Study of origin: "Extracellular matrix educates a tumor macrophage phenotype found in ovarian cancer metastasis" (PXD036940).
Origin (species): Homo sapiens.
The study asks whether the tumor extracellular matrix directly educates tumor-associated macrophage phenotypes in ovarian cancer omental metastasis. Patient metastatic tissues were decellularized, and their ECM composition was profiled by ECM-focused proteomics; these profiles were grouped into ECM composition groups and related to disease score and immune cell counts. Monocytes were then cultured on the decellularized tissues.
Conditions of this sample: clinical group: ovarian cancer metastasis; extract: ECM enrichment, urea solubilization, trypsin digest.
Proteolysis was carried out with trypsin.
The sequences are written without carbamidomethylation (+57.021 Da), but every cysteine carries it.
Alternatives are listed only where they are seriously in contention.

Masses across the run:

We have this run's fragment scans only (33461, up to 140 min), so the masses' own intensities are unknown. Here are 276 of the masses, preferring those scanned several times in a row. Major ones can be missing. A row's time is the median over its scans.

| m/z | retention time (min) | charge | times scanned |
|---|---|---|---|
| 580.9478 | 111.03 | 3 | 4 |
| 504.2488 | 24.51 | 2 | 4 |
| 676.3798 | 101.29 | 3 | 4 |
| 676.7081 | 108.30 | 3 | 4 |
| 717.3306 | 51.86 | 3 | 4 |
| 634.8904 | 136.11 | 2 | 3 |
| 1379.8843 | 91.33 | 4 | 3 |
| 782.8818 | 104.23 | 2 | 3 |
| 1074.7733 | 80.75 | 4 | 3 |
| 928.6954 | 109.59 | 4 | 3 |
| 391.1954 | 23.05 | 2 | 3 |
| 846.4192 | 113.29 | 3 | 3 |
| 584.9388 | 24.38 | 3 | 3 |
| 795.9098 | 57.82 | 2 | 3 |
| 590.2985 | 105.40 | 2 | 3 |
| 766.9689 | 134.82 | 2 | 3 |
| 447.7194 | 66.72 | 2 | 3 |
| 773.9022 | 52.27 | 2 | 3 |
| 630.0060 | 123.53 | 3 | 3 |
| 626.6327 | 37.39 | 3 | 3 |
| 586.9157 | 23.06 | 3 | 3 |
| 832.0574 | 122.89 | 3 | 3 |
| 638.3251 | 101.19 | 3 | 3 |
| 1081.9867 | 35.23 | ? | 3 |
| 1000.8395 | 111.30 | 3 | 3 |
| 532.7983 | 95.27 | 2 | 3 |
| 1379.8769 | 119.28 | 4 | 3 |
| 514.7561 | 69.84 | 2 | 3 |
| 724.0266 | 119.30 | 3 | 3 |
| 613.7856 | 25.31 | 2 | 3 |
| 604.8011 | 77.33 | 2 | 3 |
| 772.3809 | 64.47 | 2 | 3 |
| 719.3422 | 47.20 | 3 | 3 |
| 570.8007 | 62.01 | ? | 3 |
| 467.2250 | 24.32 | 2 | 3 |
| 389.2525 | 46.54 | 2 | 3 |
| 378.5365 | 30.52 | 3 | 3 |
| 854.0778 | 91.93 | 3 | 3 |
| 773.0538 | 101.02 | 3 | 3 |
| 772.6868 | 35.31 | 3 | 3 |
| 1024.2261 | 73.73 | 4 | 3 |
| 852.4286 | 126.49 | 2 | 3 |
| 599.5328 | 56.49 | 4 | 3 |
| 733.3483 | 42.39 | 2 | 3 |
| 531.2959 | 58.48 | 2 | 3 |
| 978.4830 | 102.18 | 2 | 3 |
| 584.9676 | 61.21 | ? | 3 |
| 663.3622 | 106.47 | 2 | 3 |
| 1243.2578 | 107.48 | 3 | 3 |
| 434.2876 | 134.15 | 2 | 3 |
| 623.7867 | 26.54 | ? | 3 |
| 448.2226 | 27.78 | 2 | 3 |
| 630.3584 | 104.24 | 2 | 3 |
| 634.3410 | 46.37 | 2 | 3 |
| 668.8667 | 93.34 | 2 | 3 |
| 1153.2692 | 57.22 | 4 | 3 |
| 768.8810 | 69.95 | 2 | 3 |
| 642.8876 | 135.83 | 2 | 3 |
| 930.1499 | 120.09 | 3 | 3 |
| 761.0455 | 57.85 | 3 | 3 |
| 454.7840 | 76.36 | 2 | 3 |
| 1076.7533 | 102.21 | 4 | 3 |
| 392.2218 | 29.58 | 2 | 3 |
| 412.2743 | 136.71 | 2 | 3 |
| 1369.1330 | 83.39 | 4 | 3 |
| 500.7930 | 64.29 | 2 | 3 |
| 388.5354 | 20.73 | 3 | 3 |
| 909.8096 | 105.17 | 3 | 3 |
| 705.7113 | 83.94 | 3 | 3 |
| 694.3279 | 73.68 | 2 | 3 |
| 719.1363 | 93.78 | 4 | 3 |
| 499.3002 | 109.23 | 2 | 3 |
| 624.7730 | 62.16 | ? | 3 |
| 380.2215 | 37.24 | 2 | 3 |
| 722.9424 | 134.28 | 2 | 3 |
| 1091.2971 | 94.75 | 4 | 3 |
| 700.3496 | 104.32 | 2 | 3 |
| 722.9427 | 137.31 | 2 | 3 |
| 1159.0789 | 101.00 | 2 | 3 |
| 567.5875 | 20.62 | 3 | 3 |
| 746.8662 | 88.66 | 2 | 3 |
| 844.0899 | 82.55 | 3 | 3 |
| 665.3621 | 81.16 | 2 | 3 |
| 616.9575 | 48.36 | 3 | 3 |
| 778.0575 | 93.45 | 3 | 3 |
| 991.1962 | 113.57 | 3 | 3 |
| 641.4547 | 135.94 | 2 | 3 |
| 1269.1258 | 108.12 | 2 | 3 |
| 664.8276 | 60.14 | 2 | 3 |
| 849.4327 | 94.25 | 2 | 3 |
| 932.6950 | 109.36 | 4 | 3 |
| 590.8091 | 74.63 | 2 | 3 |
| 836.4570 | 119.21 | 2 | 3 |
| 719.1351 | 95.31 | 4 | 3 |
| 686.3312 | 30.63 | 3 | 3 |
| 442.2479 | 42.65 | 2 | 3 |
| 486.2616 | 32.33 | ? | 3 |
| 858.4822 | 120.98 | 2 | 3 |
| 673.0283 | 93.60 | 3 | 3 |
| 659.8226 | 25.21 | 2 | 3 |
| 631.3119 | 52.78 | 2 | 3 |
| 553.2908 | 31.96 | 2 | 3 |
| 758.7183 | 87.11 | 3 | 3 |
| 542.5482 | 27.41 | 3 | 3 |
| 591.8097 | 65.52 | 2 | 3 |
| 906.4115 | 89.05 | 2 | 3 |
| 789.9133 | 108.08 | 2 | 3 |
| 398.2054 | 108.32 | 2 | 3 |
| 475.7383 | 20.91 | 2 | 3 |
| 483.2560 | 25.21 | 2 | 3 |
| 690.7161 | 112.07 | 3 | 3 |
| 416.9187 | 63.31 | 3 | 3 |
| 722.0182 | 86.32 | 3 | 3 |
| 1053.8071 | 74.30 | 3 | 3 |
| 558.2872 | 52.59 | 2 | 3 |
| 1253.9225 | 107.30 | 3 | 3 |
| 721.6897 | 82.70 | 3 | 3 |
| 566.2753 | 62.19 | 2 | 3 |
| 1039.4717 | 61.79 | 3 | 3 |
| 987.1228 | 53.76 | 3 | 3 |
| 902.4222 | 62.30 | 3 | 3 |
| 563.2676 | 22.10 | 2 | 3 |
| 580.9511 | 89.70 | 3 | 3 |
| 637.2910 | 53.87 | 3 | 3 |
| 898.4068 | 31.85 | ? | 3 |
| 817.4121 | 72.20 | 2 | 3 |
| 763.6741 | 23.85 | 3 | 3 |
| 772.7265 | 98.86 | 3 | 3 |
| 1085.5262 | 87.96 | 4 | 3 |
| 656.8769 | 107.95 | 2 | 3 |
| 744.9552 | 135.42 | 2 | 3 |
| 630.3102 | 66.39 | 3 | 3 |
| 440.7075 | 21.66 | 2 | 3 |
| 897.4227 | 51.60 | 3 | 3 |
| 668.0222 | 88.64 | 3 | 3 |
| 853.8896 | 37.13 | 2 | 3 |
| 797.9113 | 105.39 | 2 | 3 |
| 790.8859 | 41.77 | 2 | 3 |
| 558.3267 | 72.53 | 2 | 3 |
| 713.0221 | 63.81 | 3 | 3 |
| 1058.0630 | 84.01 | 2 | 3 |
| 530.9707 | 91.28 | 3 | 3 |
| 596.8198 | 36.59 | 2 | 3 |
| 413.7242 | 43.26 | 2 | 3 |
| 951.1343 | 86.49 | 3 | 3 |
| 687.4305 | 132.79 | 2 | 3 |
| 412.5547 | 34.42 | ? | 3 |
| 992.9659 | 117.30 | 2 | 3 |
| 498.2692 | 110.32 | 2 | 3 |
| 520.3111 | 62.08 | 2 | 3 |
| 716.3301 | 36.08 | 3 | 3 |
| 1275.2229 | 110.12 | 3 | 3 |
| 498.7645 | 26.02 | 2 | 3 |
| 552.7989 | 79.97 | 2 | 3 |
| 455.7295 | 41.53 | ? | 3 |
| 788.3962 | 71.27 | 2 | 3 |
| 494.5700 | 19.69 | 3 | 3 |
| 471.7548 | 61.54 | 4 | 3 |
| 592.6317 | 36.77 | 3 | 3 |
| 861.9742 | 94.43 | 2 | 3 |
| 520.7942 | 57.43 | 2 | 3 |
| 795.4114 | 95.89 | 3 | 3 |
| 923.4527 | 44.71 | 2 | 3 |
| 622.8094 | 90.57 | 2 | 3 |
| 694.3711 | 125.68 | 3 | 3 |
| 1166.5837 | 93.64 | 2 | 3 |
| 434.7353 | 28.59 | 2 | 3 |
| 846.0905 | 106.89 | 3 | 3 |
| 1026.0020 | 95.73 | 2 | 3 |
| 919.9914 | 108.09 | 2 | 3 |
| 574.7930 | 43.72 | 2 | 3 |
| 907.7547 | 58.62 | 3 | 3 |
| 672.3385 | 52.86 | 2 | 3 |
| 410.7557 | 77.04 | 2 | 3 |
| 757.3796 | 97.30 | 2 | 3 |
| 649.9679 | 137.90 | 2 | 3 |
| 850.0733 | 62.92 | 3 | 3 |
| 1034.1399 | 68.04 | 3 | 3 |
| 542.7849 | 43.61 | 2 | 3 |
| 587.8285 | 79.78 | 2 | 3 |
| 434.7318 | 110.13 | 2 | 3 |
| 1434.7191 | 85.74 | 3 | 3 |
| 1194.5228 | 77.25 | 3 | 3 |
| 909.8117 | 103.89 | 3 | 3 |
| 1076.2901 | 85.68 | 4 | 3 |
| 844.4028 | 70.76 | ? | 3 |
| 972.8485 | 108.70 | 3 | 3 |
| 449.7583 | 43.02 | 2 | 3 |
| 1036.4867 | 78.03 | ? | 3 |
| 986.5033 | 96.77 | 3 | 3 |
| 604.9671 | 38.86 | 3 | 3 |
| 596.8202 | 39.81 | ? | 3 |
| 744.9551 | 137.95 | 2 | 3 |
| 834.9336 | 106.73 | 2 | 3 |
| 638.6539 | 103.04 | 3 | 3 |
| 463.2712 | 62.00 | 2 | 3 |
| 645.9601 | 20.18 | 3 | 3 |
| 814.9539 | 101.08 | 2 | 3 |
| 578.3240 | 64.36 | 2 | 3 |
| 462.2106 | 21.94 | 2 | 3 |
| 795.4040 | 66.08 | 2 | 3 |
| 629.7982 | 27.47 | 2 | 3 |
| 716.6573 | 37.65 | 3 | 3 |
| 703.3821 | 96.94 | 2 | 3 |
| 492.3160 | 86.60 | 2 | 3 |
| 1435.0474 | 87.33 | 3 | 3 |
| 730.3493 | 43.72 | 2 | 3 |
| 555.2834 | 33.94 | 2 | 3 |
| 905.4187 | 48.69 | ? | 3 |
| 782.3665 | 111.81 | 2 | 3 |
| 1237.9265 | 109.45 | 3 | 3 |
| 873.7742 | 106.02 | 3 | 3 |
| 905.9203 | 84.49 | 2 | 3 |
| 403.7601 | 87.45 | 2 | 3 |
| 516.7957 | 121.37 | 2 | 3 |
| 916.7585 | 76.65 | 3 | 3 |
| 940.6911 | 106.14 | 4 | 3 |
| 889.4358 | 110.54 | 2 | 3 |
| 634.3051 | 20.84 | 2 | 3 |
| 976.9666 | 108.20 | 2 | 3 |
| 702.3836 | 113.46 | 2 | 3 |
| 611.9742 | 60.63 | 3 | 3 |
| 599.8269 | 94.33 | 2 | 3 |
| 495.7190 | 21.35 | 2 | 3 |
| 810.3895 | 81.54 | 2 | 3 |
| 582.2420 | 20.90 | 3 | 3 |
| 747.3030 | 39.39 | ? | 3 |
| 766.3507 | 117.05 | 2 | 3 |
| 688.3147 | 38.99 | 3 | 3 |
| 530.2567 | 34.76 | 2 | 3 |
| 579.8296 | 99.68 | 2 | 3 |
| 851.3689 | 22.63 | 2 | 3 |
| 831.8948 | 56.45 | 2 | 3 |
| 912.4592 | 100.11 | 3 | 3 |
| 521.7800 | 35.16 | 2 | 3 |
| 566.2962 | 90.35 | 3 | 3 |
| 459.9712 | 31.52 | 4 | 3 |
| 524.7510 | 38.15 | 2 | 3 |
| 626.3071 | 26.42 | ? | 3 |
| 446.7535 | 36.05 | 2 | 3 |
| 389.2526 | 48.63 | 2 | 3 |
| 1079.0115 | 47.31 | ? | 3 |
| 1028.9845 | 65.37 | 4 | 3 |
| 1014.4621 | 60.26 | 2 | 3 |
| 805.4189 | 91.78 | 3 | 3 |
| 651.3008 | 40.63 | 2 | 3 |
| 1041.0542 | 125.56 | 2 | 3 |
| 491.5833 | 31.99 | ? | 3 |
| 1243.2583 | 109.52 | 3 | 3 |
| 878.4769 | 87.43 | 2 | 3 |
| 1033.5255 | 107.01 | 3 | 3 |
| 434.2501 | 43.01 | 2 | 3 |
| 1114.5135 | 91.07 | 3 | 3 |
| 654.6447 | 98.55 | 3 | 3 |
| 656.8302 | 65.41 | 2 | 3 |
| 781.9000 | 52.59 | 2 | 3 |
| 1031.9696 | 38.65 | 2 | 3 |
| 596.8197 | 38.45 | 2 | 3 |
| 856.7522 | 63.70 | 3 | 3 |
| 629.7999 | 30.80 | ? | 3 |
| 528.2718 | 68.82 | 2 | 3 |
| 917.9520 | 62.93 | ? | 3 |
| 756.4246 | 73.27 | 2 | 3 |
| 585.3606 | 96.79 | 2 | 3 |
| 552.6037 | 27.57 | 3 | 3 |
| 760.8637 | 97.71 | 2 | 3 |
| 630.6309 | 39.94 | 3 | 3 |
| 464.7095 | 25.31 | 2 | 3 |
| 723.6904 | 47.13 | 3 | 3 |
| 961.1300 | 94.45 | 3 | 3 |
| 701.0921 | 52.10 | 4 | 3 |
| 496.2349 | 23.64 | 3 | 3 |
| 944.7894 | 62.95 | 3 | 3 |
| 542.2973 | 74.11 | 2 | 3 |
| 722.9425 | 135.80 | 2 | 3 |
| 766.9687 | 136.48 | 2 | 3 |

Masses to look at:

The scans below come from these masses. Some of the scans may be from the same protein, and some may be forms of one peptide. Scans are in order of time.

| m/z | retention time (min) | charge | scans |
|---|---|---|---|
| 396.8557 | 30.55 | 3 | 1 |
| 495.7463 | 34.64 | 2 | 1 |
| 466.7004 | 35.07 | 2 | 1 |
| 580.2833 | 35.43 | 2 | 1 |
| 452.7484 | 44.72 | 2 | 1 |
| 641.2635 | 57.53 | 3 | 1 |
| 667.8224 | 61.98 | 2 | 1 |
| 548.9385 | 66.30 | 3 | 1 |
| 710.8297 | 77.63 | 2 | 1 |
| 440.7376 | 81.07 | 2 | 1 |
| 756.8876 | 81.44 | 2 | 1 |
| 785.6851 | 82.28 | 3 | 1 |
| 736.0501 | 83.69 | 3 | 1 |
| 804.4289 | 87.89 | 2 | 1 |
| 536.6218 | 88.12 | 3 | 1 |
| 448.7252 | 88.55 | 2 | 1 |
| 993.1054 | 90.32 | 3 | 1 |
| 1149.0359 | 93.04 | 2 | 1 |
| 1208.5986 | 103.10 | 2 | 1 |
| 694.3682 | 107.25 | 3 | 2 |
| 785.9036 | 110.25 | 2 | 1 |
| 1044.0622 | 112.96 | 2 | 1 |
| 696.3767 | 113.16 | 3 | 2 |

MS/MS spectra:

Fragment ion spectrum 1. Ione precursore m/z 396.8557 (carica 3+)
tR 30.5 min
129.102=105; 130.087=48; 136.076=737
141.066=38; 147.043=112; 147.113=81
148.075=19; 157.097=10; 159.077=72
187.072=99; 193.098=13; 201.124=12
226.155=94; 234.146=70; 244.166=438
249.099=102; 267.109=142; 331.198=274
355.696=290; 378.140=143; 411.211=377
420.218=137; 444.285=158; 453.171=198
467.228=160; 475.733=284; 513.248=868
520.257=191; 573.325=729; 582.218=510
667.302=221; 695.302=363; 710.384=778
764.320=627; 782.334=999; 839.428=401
First choice: YGEEHELSPK, 0.99
Marked peaks:
129.102,y1-H2O
130.087,y1-NH3
136.076,Y immonium
147.113,y1
157.097,y3-H2O²⁺
159.077,internal GE-CO
187.072,internal GE
193.098,a2
201.124,internal LS
226.155,y2-H2O
244.166,y2
249.099,internal EH-H2O
267.109,internal EH
331.198,y3
355.696,y6²⁺
411.211,y7-H2O²⁺
420.218,y7²⁺
444.285,y4
453.171,internal GEEH
467.228,internal HELS
475.733,y8-H2O²⁺
513.248,y9²⁺
573.325,y5
710.384,y6
839.428,y7

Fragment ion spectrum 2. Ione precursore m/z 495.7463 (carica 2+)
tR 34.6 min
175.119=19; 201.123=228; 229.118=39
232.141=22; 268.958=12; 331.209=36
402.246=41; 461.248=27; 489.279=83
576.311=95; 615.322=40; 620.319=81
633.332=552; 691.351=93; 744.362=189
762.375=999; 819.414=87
First choice: DIEGSSAVGR, 0.99
Marked peaks:
175.119,y1
201.123,a2
229.118,b2
232.141,y2
331.209,y3
402.246,y4
489.279,y5
576.311,y6
615.322,y7-H2O
633.332,y7
744.362,y8-H2O
762.375,y8

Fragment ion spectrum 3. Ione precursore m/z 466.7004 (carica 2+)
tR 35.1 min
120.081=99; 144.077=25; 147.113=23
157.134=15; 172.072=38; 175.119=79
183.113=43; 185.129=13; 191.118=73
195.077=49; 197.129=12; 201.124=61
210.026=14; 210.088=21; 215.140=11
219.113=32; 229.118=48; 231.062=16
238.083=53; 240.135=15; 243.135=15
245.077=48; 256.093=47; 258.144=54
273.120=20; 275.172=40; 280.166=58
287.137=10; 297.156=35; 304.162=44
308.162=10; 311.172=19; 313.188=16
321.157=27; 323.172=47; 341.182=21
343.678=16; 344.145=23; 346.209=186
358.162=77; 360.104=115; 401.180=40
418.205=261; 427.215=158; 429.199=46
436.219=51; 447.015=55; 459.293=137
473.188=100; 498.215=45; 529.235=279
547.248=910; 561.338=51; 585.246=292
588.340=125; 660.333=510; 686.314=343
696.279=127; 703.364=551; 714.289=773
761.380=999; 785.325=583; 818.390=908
First choice: FAESCYR, 0.99
Marked peaks:
120.081,F immonium
175.119,y1
191.118,a2
219.113,b2
321.157,y2-NH3
498.215,y3
585.246,y4
696.279,y5-H2O
714.289,y5
785.325,y6

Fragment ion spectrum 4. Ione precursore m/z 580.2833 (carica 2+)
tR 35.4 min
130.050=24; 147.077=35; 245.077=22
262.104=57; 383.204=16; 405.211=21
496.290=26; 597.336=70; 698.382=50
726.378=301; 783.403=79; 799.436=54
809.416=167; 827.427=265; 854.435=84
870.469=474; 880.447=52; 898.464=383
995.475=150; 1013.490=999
First choice: RPELTETADQ, 0.99
Marked peaks:
130.050,y1-NH3
147.077,y1
245.077,y2-NH3
262.104,y2
383.204,b3
405.211,b7-H2O²⁺
496.290,b4
597.336,b5
698.382,a6
726.378,b6
799.436,a7
809.416,b7-H2O
827.427,b7
870.469,a8
880.447,b8-H2O
898.464,b8
995.475,b9-H2O
1013.490,b9

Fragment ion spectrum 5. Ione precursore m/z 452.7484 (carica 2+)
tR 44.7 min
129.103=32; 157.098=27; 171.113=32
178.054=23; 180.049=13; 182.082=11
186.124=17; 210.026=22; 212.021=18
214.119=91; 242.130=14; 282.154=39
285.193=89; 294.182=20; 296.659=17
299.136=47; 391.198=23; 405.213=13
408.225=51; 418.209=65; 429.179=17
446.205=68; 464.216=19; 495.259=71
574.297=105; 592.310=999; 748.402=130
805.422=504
First choice: VGGVPSNFK, 0.99
Marked peaks:
129.103,a2
157.098,b2
186.124,a3
214.119,b3
294.182,y2
296.659,y5²⁺
299.136,internal PSN
391.198,y3-NH3
408.225,y3
446.205,internal PSNF
495.259,y4
574.297,y5-H2O
592.310,y5
748.402,y7
805.422,y8

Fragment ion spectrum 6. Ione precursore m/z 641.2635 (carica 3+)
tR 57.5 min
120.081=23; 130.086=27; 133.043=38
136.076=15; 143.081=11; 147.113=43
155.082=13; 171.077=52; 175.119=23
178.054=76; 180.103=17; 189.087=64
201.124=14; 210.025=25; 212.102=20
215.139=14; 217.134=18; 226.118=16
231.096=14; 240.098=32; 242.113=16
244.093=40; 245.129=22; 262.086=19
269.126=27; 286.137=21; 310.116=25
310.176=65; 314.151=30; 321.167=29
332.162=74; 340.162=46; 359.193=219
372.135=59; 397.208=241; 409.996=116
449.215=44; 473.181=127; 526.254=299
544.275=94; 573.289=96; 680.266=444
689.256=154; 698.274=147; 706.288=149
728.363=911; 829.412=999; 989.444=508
First choice: NPCTSEQN[+0.9840]CTSPFSYK picked at isotope +1, 0.65 or NPCTSEQ[+0.9840]NCTSPFSYK picked at isotope +1, 0.20
Marked peaks (best match):
120.081,F immonium
130.086,y1-NH3
133.043,C(cam) immonium
136.076,Y immonium
147.113,y1
171.077,internal TS-H2O
189.087,internal TS
212.102,b2
217.134,internal PF-CO
244.093,internal QN[+0.9840]
245.129,internal PF
262.086,internal CT
286.137,internal TSP
310.176,y2
314.151,internal SPF-H2O
321.167,y5²⁺
332.162,internal SPF
372.135,b3
397.208,y3
473.181,b4
544.275,y4
689.256,b6
728.363,y6
829.412,y7
989.444,y8

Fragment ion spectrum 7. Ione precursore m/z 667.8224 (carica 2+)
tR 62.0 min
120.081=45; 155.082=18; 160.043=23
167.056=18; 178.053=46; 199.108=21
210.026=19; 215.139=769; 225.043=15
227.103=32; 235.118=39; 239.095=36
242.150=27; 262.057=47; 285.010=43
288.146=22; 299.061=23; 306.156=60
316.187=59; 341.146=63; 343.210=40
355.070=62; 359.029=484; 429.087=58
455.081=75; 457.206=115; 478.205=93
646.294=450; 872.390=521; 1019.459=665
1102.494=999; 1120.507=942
First choice: APHPDQPEFTPV, 0.90
Marked peaks:
120.081,F immonium
199.108,internal TP
215.139,y2
227.103,internal PE
235.118,internal PH
288.146,b3-H2O
306.156,b3
316.187,y3
341.146,internal PDQ
478.205,internal HPDQ
646.294,b6
872.390,b8
1019.459,b9
1102.494,b10-H2O
1120.507,b10

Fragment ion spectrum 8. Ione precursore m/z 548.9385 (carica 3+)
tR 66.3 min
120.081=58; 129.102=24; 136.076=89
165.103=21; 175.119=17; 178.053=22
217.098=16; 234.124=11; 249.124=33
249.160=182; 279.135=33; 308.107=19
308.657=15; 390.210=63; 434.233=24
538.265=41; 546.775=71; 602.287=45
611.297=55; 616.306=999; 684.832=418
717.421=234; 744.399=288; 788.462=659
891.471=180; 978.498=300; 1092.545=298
First choice: YIFENSFKPEAGSR, 0.99
Marked peaks:
120.081,F immonium
136.076,Y immonium
175.119,y1
249.160,a2
308.657,y6²⁺
390.210,y4
538.265,y10-NH3²⁺
546.775,y10²⁺
602.287,y11-H2O²⁺
611.297,y11²⁺
616.306,y6
684.832,y12²⁺
744.399,y7
891.471,y8
978.498,y9
1092.545,y10

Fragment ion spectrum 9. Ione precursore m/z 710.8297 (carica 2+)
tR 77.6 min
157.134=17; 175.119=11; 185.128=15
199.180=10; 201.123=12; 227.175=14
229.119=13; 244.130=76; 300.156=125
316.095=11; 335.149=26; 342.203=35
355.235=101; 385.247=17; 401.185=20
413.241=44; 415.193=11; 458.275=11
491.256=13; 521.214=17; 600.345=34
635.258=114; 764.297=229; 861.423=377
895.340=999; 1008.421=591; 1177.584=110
First choice: ALDLLMENGECR, 0.99
Marked peaks:
157.134,a2
175.119,y1
185.128,b2
199.180,internal LL-CO
201.123,internal LD-CO
227.175,internal LL
229.119,internal LD
300.156,b3
335.149,y2
342.203,internal LDL
385.247,a4
413.241,b4
521.214,y4
635.258,y5
764.297,y6
895.340,y7
1008.421,y8

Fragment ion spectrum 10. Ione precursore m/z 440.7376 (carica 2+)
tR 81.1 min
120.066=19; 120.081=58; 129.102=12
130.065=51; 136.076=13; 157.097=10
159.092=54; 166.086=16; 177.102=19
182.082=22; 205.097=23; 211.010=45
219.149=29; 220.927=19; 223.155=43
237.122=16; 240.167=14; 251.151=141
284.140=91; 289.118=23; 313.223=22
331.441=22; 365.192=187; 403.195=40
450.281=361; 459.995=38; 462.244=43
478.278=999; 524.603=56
First choice: HLGGIPWT, 0.85 or anything else, 0.15
Marked peaks:
120.066,y1
159.092,W immonium
223.155,a2
251.151,b2
284.140,internal PW
365.192,b4
403.195,y3
450.281,a5
478.278,b5

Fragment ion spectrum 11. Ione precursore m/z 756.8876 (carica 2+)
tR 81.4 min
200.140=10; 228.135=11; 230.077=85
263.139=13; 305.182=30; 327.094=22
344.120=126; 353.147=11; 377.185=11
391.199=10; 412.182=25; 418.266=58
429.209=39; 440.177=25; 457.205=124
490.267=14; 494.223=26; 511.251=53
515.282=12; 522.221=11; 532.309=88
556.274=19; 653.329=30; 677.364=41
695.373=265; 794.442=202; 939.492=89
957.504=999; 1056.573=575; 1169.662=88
First choice: NDNLVYVYNLGTK, 0.99
Marked peaks:
200.140,internal NL-CO
228.135,internal NL
230.077,b2
263.139,internal VY
305.182,y3
327.094,b3-NH3
344.120,b3
377.185,internal VYN
391.199,internal YNL
418.266,y4
429.209,a4
440.177,b4-NH3
457.205,b4
490.267,internal NLVY
515.282,y5-NH3
532.309,y5
556.274,b5
677.364,y6-H2O
695.373,y6
794.442,y7
939.492,y8-H2O
957.504,y8
1056.573,y9
1169.662,y10

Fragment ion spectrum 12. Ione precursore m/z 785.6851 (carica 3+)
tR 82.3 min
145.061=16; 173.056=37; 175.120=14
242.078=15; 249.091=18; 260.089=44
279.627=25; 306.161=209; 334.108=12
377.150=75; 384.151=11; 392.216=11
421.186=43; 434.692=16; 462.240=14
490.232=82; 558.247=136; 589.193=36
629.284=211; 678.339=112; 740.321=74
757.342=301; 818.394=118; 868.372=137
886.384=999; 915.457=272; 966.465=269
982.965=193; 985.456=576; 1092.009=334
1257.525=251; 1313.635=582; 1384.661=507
First choice: [+43.0058]-ESMDTINHASQLVEQAHDMR, 0.90
Marked peaks:
145.061,a1
173.056,b1
175.120,y1
242.078,b2-H2O
260.089,b2
279.627,y4²⁺
306.161,y2
334.108,internal SMD
421.186,y3
434.692,y7-H2O²⁺
558.247,y4
589.193,b5-H2O
629.284,y5
740.321,y6-NH3
757.342,y6
818.394,y14²⁺
868.372,y7-H2O
886.384,y7
982.965,y17²⁺
985.456,y8
1092.009,y19²⁺
1257.525,b11
1313.635,y11
1384.661,y12

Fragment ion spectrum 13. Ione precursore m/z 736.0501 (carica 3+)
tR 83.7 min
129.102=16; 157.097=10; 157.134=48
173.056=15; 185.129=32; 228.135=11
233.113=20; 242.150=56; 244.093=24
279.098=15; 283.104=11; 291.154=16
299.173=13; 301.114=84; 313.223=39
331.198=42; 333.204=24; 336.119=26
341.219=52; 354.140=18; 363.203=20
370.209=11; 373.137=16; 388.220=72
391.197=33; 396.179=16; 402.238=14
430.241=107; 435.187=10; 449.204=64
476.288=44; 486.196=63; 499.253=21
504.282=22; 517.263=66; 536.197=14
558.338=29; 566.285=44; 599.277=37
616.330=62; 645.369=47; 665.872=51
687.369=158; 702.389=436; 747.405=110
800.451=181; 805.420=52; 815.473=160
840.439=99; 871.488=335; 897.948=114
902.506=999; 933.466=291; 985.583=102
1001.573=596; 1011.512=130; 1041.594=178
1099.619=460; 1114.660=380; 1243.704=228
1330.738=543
First choice: AIGVADADYSELVSIGSKPSAR, 0.99
Marked peaks:
129.102,internal GV-CO
157.097,internal GV
157.134,a2
185.129,b2
228.135,internal GVA
242.150,b3
279.098,internal DY
313.223,a4
341.219,b4
370.209,internal GSKP
373.137,internal ADAD
430.241,y4
558.338,y5
645.369,y6
665.872,y13²⁺
702.389,y7
747.405,y14²⁺
815.473,y8
840.439,y16²⁺
897.948,y17²⁺
902.506,y9
933.466,y18²⁺
1001.573,y10
1011.512,y20²⁺
1114.660,y11
1243.704,y12
1330.738,y13

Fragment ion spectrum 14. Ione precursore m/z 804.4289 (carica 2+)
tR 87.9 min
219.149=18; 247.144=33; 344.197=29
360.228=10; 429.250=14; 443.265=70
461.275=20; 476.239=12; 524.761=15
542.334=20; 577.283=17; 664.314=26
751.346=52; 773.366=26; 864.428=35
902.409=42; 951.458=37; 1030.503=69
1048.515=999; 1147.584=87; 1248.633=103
First choice: VFLTVPSLSSTAEEK, 0.99
Marked peaks:
219.149,a2
247.144,b2
360.228,b3
443.265,b4-H2O
461.275,b4
476.239,y4
524.761,y10²⁺
542.334,b5-H2O
577.283,y5
664.314,y6
751.346,y7
864.428,y8
951.458,y9
1030.503,y10-H2O
1048.515,y10
1147.584,y11
1248.633,y12

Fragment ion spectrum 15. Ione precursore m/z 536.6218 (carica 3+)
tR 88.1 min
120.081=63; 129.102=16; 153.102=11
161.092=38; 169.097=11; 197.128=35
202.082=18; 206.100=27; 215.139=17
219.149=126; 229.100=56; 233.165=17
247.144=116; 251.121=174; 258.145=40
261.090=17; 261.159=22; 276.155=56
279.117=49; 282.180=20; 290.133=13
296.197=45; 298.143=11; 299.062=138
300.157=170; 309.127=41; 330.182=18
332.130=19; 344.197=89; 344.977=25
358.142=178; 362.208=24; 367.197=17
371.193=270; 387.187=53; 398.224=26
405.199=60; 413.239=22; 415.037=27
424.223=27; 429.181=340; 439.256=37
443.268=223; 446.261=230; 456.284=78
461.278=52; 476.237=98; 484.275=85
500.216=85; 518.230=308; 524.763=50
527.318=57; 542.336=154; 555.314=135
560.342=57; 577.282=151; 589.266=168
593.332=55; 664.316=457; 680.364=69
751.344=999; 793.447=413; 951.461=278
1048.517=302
Same neutral mass as scan 14, at another charge and at about the same time. Recurring here: that scan's b4, y4, y5, y6, y7, y9, y10 and y10²⁺.
First choice: VFLTVPSLSSTAEEK, 0.99
Marked peaks:
120.081,F immonium
129.102,y1-H2O
197.128,internal VP
215.139,internal LT
219.149,a2
233.165,internal FL-CO
247.144,b2
258.145,y2-H2O
261.159,internal FL
276.155,y2
344.197,internal FLT-H2O
362.208,internal FLT
387.187,y3-H2O
405.199,y3
443.268,b4-H2O
461.278,b4
476.237,y4
524.763,y10²⁺
542.336,b5-H2O
560.342,b5
577.282,y5
664.316,y6
751.344,y7
951.461,y9
1048.517,y10

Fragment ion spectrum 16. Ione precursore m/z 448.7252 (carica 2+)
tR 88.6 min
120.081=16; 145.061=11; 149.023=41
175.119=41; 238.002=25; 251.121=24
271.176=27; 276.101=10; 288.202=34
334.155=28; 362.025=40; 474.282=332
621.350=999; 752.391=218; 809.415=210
First choice: SGMFWLR, 0.99
Marked peaks:
120.081,F immonium
145.061,b2
175.119,y1
271.176,y2-NH3
276.101,b3
288.202,y2
334.155,internal FW
474.282,y3
621.350,y4
752.391,y5
809.415,y6

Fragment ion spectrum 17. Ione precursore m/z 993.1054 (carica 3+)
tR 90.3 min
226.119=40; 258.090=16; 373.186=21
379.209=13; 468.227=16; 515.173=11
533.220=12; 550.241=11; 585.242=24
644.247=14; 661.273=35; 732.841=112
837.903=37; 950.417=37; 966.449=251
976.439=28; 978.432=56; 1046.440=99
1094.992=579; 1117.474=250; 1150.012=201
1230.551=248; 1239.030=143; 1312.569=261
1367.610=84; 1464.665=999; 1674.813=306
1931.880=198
First choice: GAPQFCQPCPCPLPHLANFAESCYR, 0.99
Marked peaks:
226.119,b3
258.090,internal PC
373.186,internal PQF
468.227,internal PCPL
515.173,internal PCPC
533.220,internal PQFC
550.241,y9-H2O²⁺
585.242,y4
644.247,b6-NH3
661.273,b6
732.841,y12²⁺
837.903,y14²⁺
950.417,y23³⁺
966.449,b17²⁺
1046.440,y8
1094.992,y18²⁺
1117.474,y9
1150.012,y19-H2O²⁺
1230.551,y10
1239.030,y20²⁺
1312.569,y21²⁺
1367.610,y11
1464.665,y12
1674.813,y14
1931.880,b17

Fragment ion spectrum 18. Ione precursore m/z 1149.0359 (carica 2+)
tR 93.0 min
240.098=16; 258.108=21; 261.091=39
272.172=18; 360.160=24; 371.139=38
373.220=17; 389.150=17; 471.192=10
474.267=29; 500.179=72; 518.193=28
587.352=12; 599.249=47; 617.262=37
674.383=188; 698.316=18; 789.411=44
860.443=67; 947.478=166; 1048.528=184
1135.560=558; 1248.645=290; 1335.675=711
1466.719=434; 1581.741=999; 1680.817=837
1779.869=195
First choice: EQMEVVN[+0.9840]MSLSTSADSLTTPR, 0.90
Marked peaks:
240.098,b2-H2O
258.108,b2
261.091,internal ME
272.172,y2
360.160,internal MEV
371.139,b3-H2O
373.220,y3
389.150,b3
474.267,y4
500.179,b4-H2O
518.193,b4
587.352,y5
599.249,b5-H2O
617.262,b5
674.383,y6
698.316,b6-H2O
789.411,y7
860.443,y8
947.478,y9
1048.528,y10
1135.560,y11
1248.645,y12
1335.675,y13
1466.719,y14
1581.741,y15
1680.817,y16
1779.869,y17

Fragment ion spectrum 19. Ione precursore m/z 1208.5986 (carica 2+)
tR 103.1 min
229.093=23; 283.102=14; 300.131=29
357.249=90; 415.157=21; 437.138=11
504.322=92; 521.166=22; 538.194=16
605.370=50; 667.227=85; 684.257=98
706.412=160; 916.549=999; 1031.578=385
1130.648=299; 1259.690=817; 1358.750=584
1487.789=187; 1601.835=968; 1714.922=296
First choice: NNADGTEINEVEVDPITTFPLK, 0.99
Marked peaks:
229.093,b2
283.102,b3-NH3
300.131,b3
357.249,y3
415.157,b4
504.322,y4
605.370,y5
684.257,b7-H2O
706.412,y6
916.549,y8
1031.578,y9
1130.648,y10
1259.690,y11
1358.750,y12
1487.789,y13
1601.835,y14
1714.922,y15

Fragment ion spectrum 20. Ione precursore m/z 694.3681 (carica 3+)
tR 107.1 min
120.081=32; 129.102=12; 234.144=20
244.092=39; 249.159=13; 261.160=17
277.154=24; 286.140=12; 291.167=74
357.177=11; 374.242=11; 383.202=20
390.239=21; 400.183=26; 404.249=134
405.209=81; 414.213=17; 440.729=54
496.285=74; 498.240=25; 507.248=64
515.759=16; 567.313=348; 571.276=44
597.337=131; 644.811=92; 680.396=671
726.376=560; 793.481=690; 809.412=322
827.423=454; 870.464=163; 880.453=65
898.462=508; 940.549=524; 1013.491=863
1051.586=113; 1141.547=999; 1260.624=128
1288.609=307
Against scan 4, this peptide measures about 921.53 Da heavier. Shared peaks include scan 4's b3, b4, b5, b6, b7, b8 and b9.
First choice: RPELTETADQFILYLGSK, 0.99
Marked peaks:
120.081,F immonium
129.102,y1-H2O
234.144,y2
244.092,internal DQ
249.159,internal LY-CO
261.160,internal FI
277.154,internal LY
291.167,y3
374.242,internal FIL
383.202,b3
390.239,internal ILY
404.249,y4
405.209,b7-H2O²⁺
414.213,b7²⁺
440.729,b8-H2O²⁺
496.285,b4
498.240,b9-H2O²⁺
507.248,b9²⁺
567.313,y5
571.276,b10²⁺
597.337,b5
644.811,b11²⁺
680.396,y6
726.376,b6
793.481,y7
809.412,b7-H2O
827.423,b7
870.464,a8
880.453,b8-H2O
898.462,b8
940.549,y8
1013.491,b9
1051.586,y9-NH3
1141.547,b10
1260.624,a11
1288.609,b11

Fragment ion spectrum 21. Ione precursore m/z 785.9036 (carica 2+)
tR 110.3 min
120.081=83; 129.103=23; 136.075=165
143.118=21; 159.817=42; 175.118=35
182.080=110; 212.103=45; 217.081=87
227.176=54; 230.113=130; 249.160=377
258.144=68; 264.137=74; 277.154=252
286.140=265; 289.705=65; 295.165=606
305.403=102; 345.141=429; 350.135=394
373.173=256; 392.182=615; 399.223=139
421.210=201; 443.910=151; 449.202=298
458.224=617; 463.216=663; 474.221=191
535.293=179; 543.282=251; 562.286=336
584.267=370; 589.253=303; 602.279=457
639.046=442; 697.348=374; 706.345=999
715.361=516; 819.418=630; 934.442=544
First choice: IYDAVSGIDTQIIY, 0.99
Marked peaks:
136.075,Y immonium
182.080,y1
212.103,internal TQ-H2O
217.081,internal DT
227.176,internal II
230.113,internal TQ
249.160,a2
258.144,internal AVS
277.154,b2
286.140,internal DAV
295.165,y2
345.141,internal DTQ
350.135,internal YDA
373.173,internal DAVS
392.182,b3
449.202,internal YDAV
458.224,internal IDTQ
463.216,b4
562.286,b5
706.345,b7
819.418,b8
934.442,b9

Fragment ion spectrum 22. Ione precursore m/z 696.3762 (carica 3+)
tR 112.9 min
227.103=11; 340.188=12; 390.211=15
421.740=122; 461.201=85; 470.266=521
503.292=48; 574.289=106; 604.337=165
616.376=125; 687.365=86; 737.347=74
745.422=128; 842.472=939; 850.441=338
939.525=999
First choice: IPFTDIYIGGAPPEILQSR, 0.99
Marked peaks:
227.103,internal PE
340.188,internal PEI
390.211,y3
421.740,y7²⁺
461.201,internal PFTD
470.266,y8²⁺
503.292,y4
574.289,b5
616.376,y5
687.365,b6
737.347,internal PFTDIY
745.422,y6
842.472,y7
850.441,b7
939.525,y8

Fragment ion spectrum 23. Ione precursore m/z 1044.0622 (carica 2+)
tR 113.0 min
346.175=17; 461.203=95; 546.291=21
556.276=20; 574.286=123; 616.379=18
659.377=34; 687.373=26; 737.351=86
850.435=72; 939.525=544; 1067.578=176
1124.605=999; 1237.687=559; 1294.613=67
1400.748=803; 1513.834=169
The same neutral mass as scan 22, at another charge and at about the same time. Recurring here: scan 22's b5, b6, b7, y5 and y8.
First choice: IPFTDIYIGGAPPEILQSR, 0.90
Marked peaks:
346.175,internal PFT
461.203,internal PFTD
546.291,a5
556.276,b5-H2O
574.286,b5
616.379,y5
659.377,a6
687.373,b6
737.351,internal PFTDIY
850.435,b7
939.525,y8
1067.578,y10
1124.605,y11
1237.687,y12
1400.748,y13
1513.834,y14

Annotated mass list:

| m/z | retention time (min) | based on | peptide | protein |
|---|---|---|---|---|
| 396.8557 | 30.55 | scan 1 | YGEEHELSPK | LAMA4 |
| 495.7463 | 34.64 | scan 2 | DIEGSSAVGR | LAMA4 |
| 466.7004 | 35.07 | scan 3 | FAESCYR | LAMA4 |
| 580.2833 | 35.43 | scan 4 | RPELTETADQ | LAMA4 |
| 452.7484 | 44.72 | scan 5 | VGGVPSNFK | LAMA4 |
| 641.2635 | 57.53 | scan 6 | NPCTSEQN[+0.9840]CTSPFSYK picked at isotope +1 (uncertain) | ITGB1 |
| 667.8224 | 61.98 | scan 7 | APHPDQPEFTPV | COL14A1 |
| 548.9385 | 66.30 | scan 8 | YIFENSFKPEAGSR | COL14A1 |
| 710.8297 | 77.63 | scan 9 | ALDLLMENGECR | SDHA |
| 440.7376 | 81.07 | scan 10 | HLGGIPWT | UQCRC1 |
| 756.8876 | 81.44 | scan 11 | NDNLVYVYNLGTK | LAMA4 |
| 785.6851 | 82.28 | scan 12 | [+43.0058]-ESMDTINHASQLVEQAHDMR | LAMA4 |
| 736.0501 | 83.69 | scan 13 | AIGVADADYSELVSIGSKPSAR | COL14A1 |
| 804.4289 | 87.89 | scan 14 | VFLTVPSLSSTAEEK | LAMA4 |
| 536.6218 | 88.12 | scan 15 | VFLTVPSLSSTAEEK | LAMA4 |
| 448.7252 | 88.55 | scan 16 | SGMFWLR | UQCRC1 |
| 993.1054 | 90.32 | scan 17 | GAPQFCQPCPCPLPHLANFAESCYR | LAMA4 |
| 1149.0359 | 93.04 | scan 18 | EQMEVVN[+0.9840]MSLSTSADSLTTPR | LAMA4 |
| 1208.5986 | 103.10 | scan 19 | NNADGTEINEVEVDPITTFPLK | COL14A1 |
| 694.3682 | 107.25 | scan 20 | RPELTETADQFILYLGSK | LAMA4 |
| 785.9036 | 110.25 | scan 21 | IYDAVSGIDTQIIY | LAMA4 |
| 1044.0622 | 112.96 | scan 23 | IPFTDIYIGGAPPEILQSR | LAMA4 |
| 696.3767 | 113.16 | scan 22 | IPFTDIYIGGAPPEILQSR | LAMA4 |

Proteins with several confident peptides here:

- Scans 1, 2, 3, 4, 5, 11, 12, 14, 15, 17, 18, 20, 21, 22 and 23: 13 peptides of Laminin subunit alpha-4 (LAMA4, Q16363). These scans cover residues 35-44, 124-148, 373-392, 405-414, 525-545, 651-664, 871-888, 901-913, 945-959, 984-992 and 1168-1186 of its 1823 residues.
- Scans 7, 8, 13 and 19: 4 peptides of Collagen alpha-1(XIV) chain (COL14A1, Q05707). These scans cover residues 243-256, 570-591, 1166-1187 and 1771-1782 of its 1796 residues.
- Scans 10 and 16: 2 peptides of Cytochrome b-c1 complex subunit 1, mitochondrial (UQCRC1, P31930). These scans cover residues 249-256 and 473-479 of its 480 residues.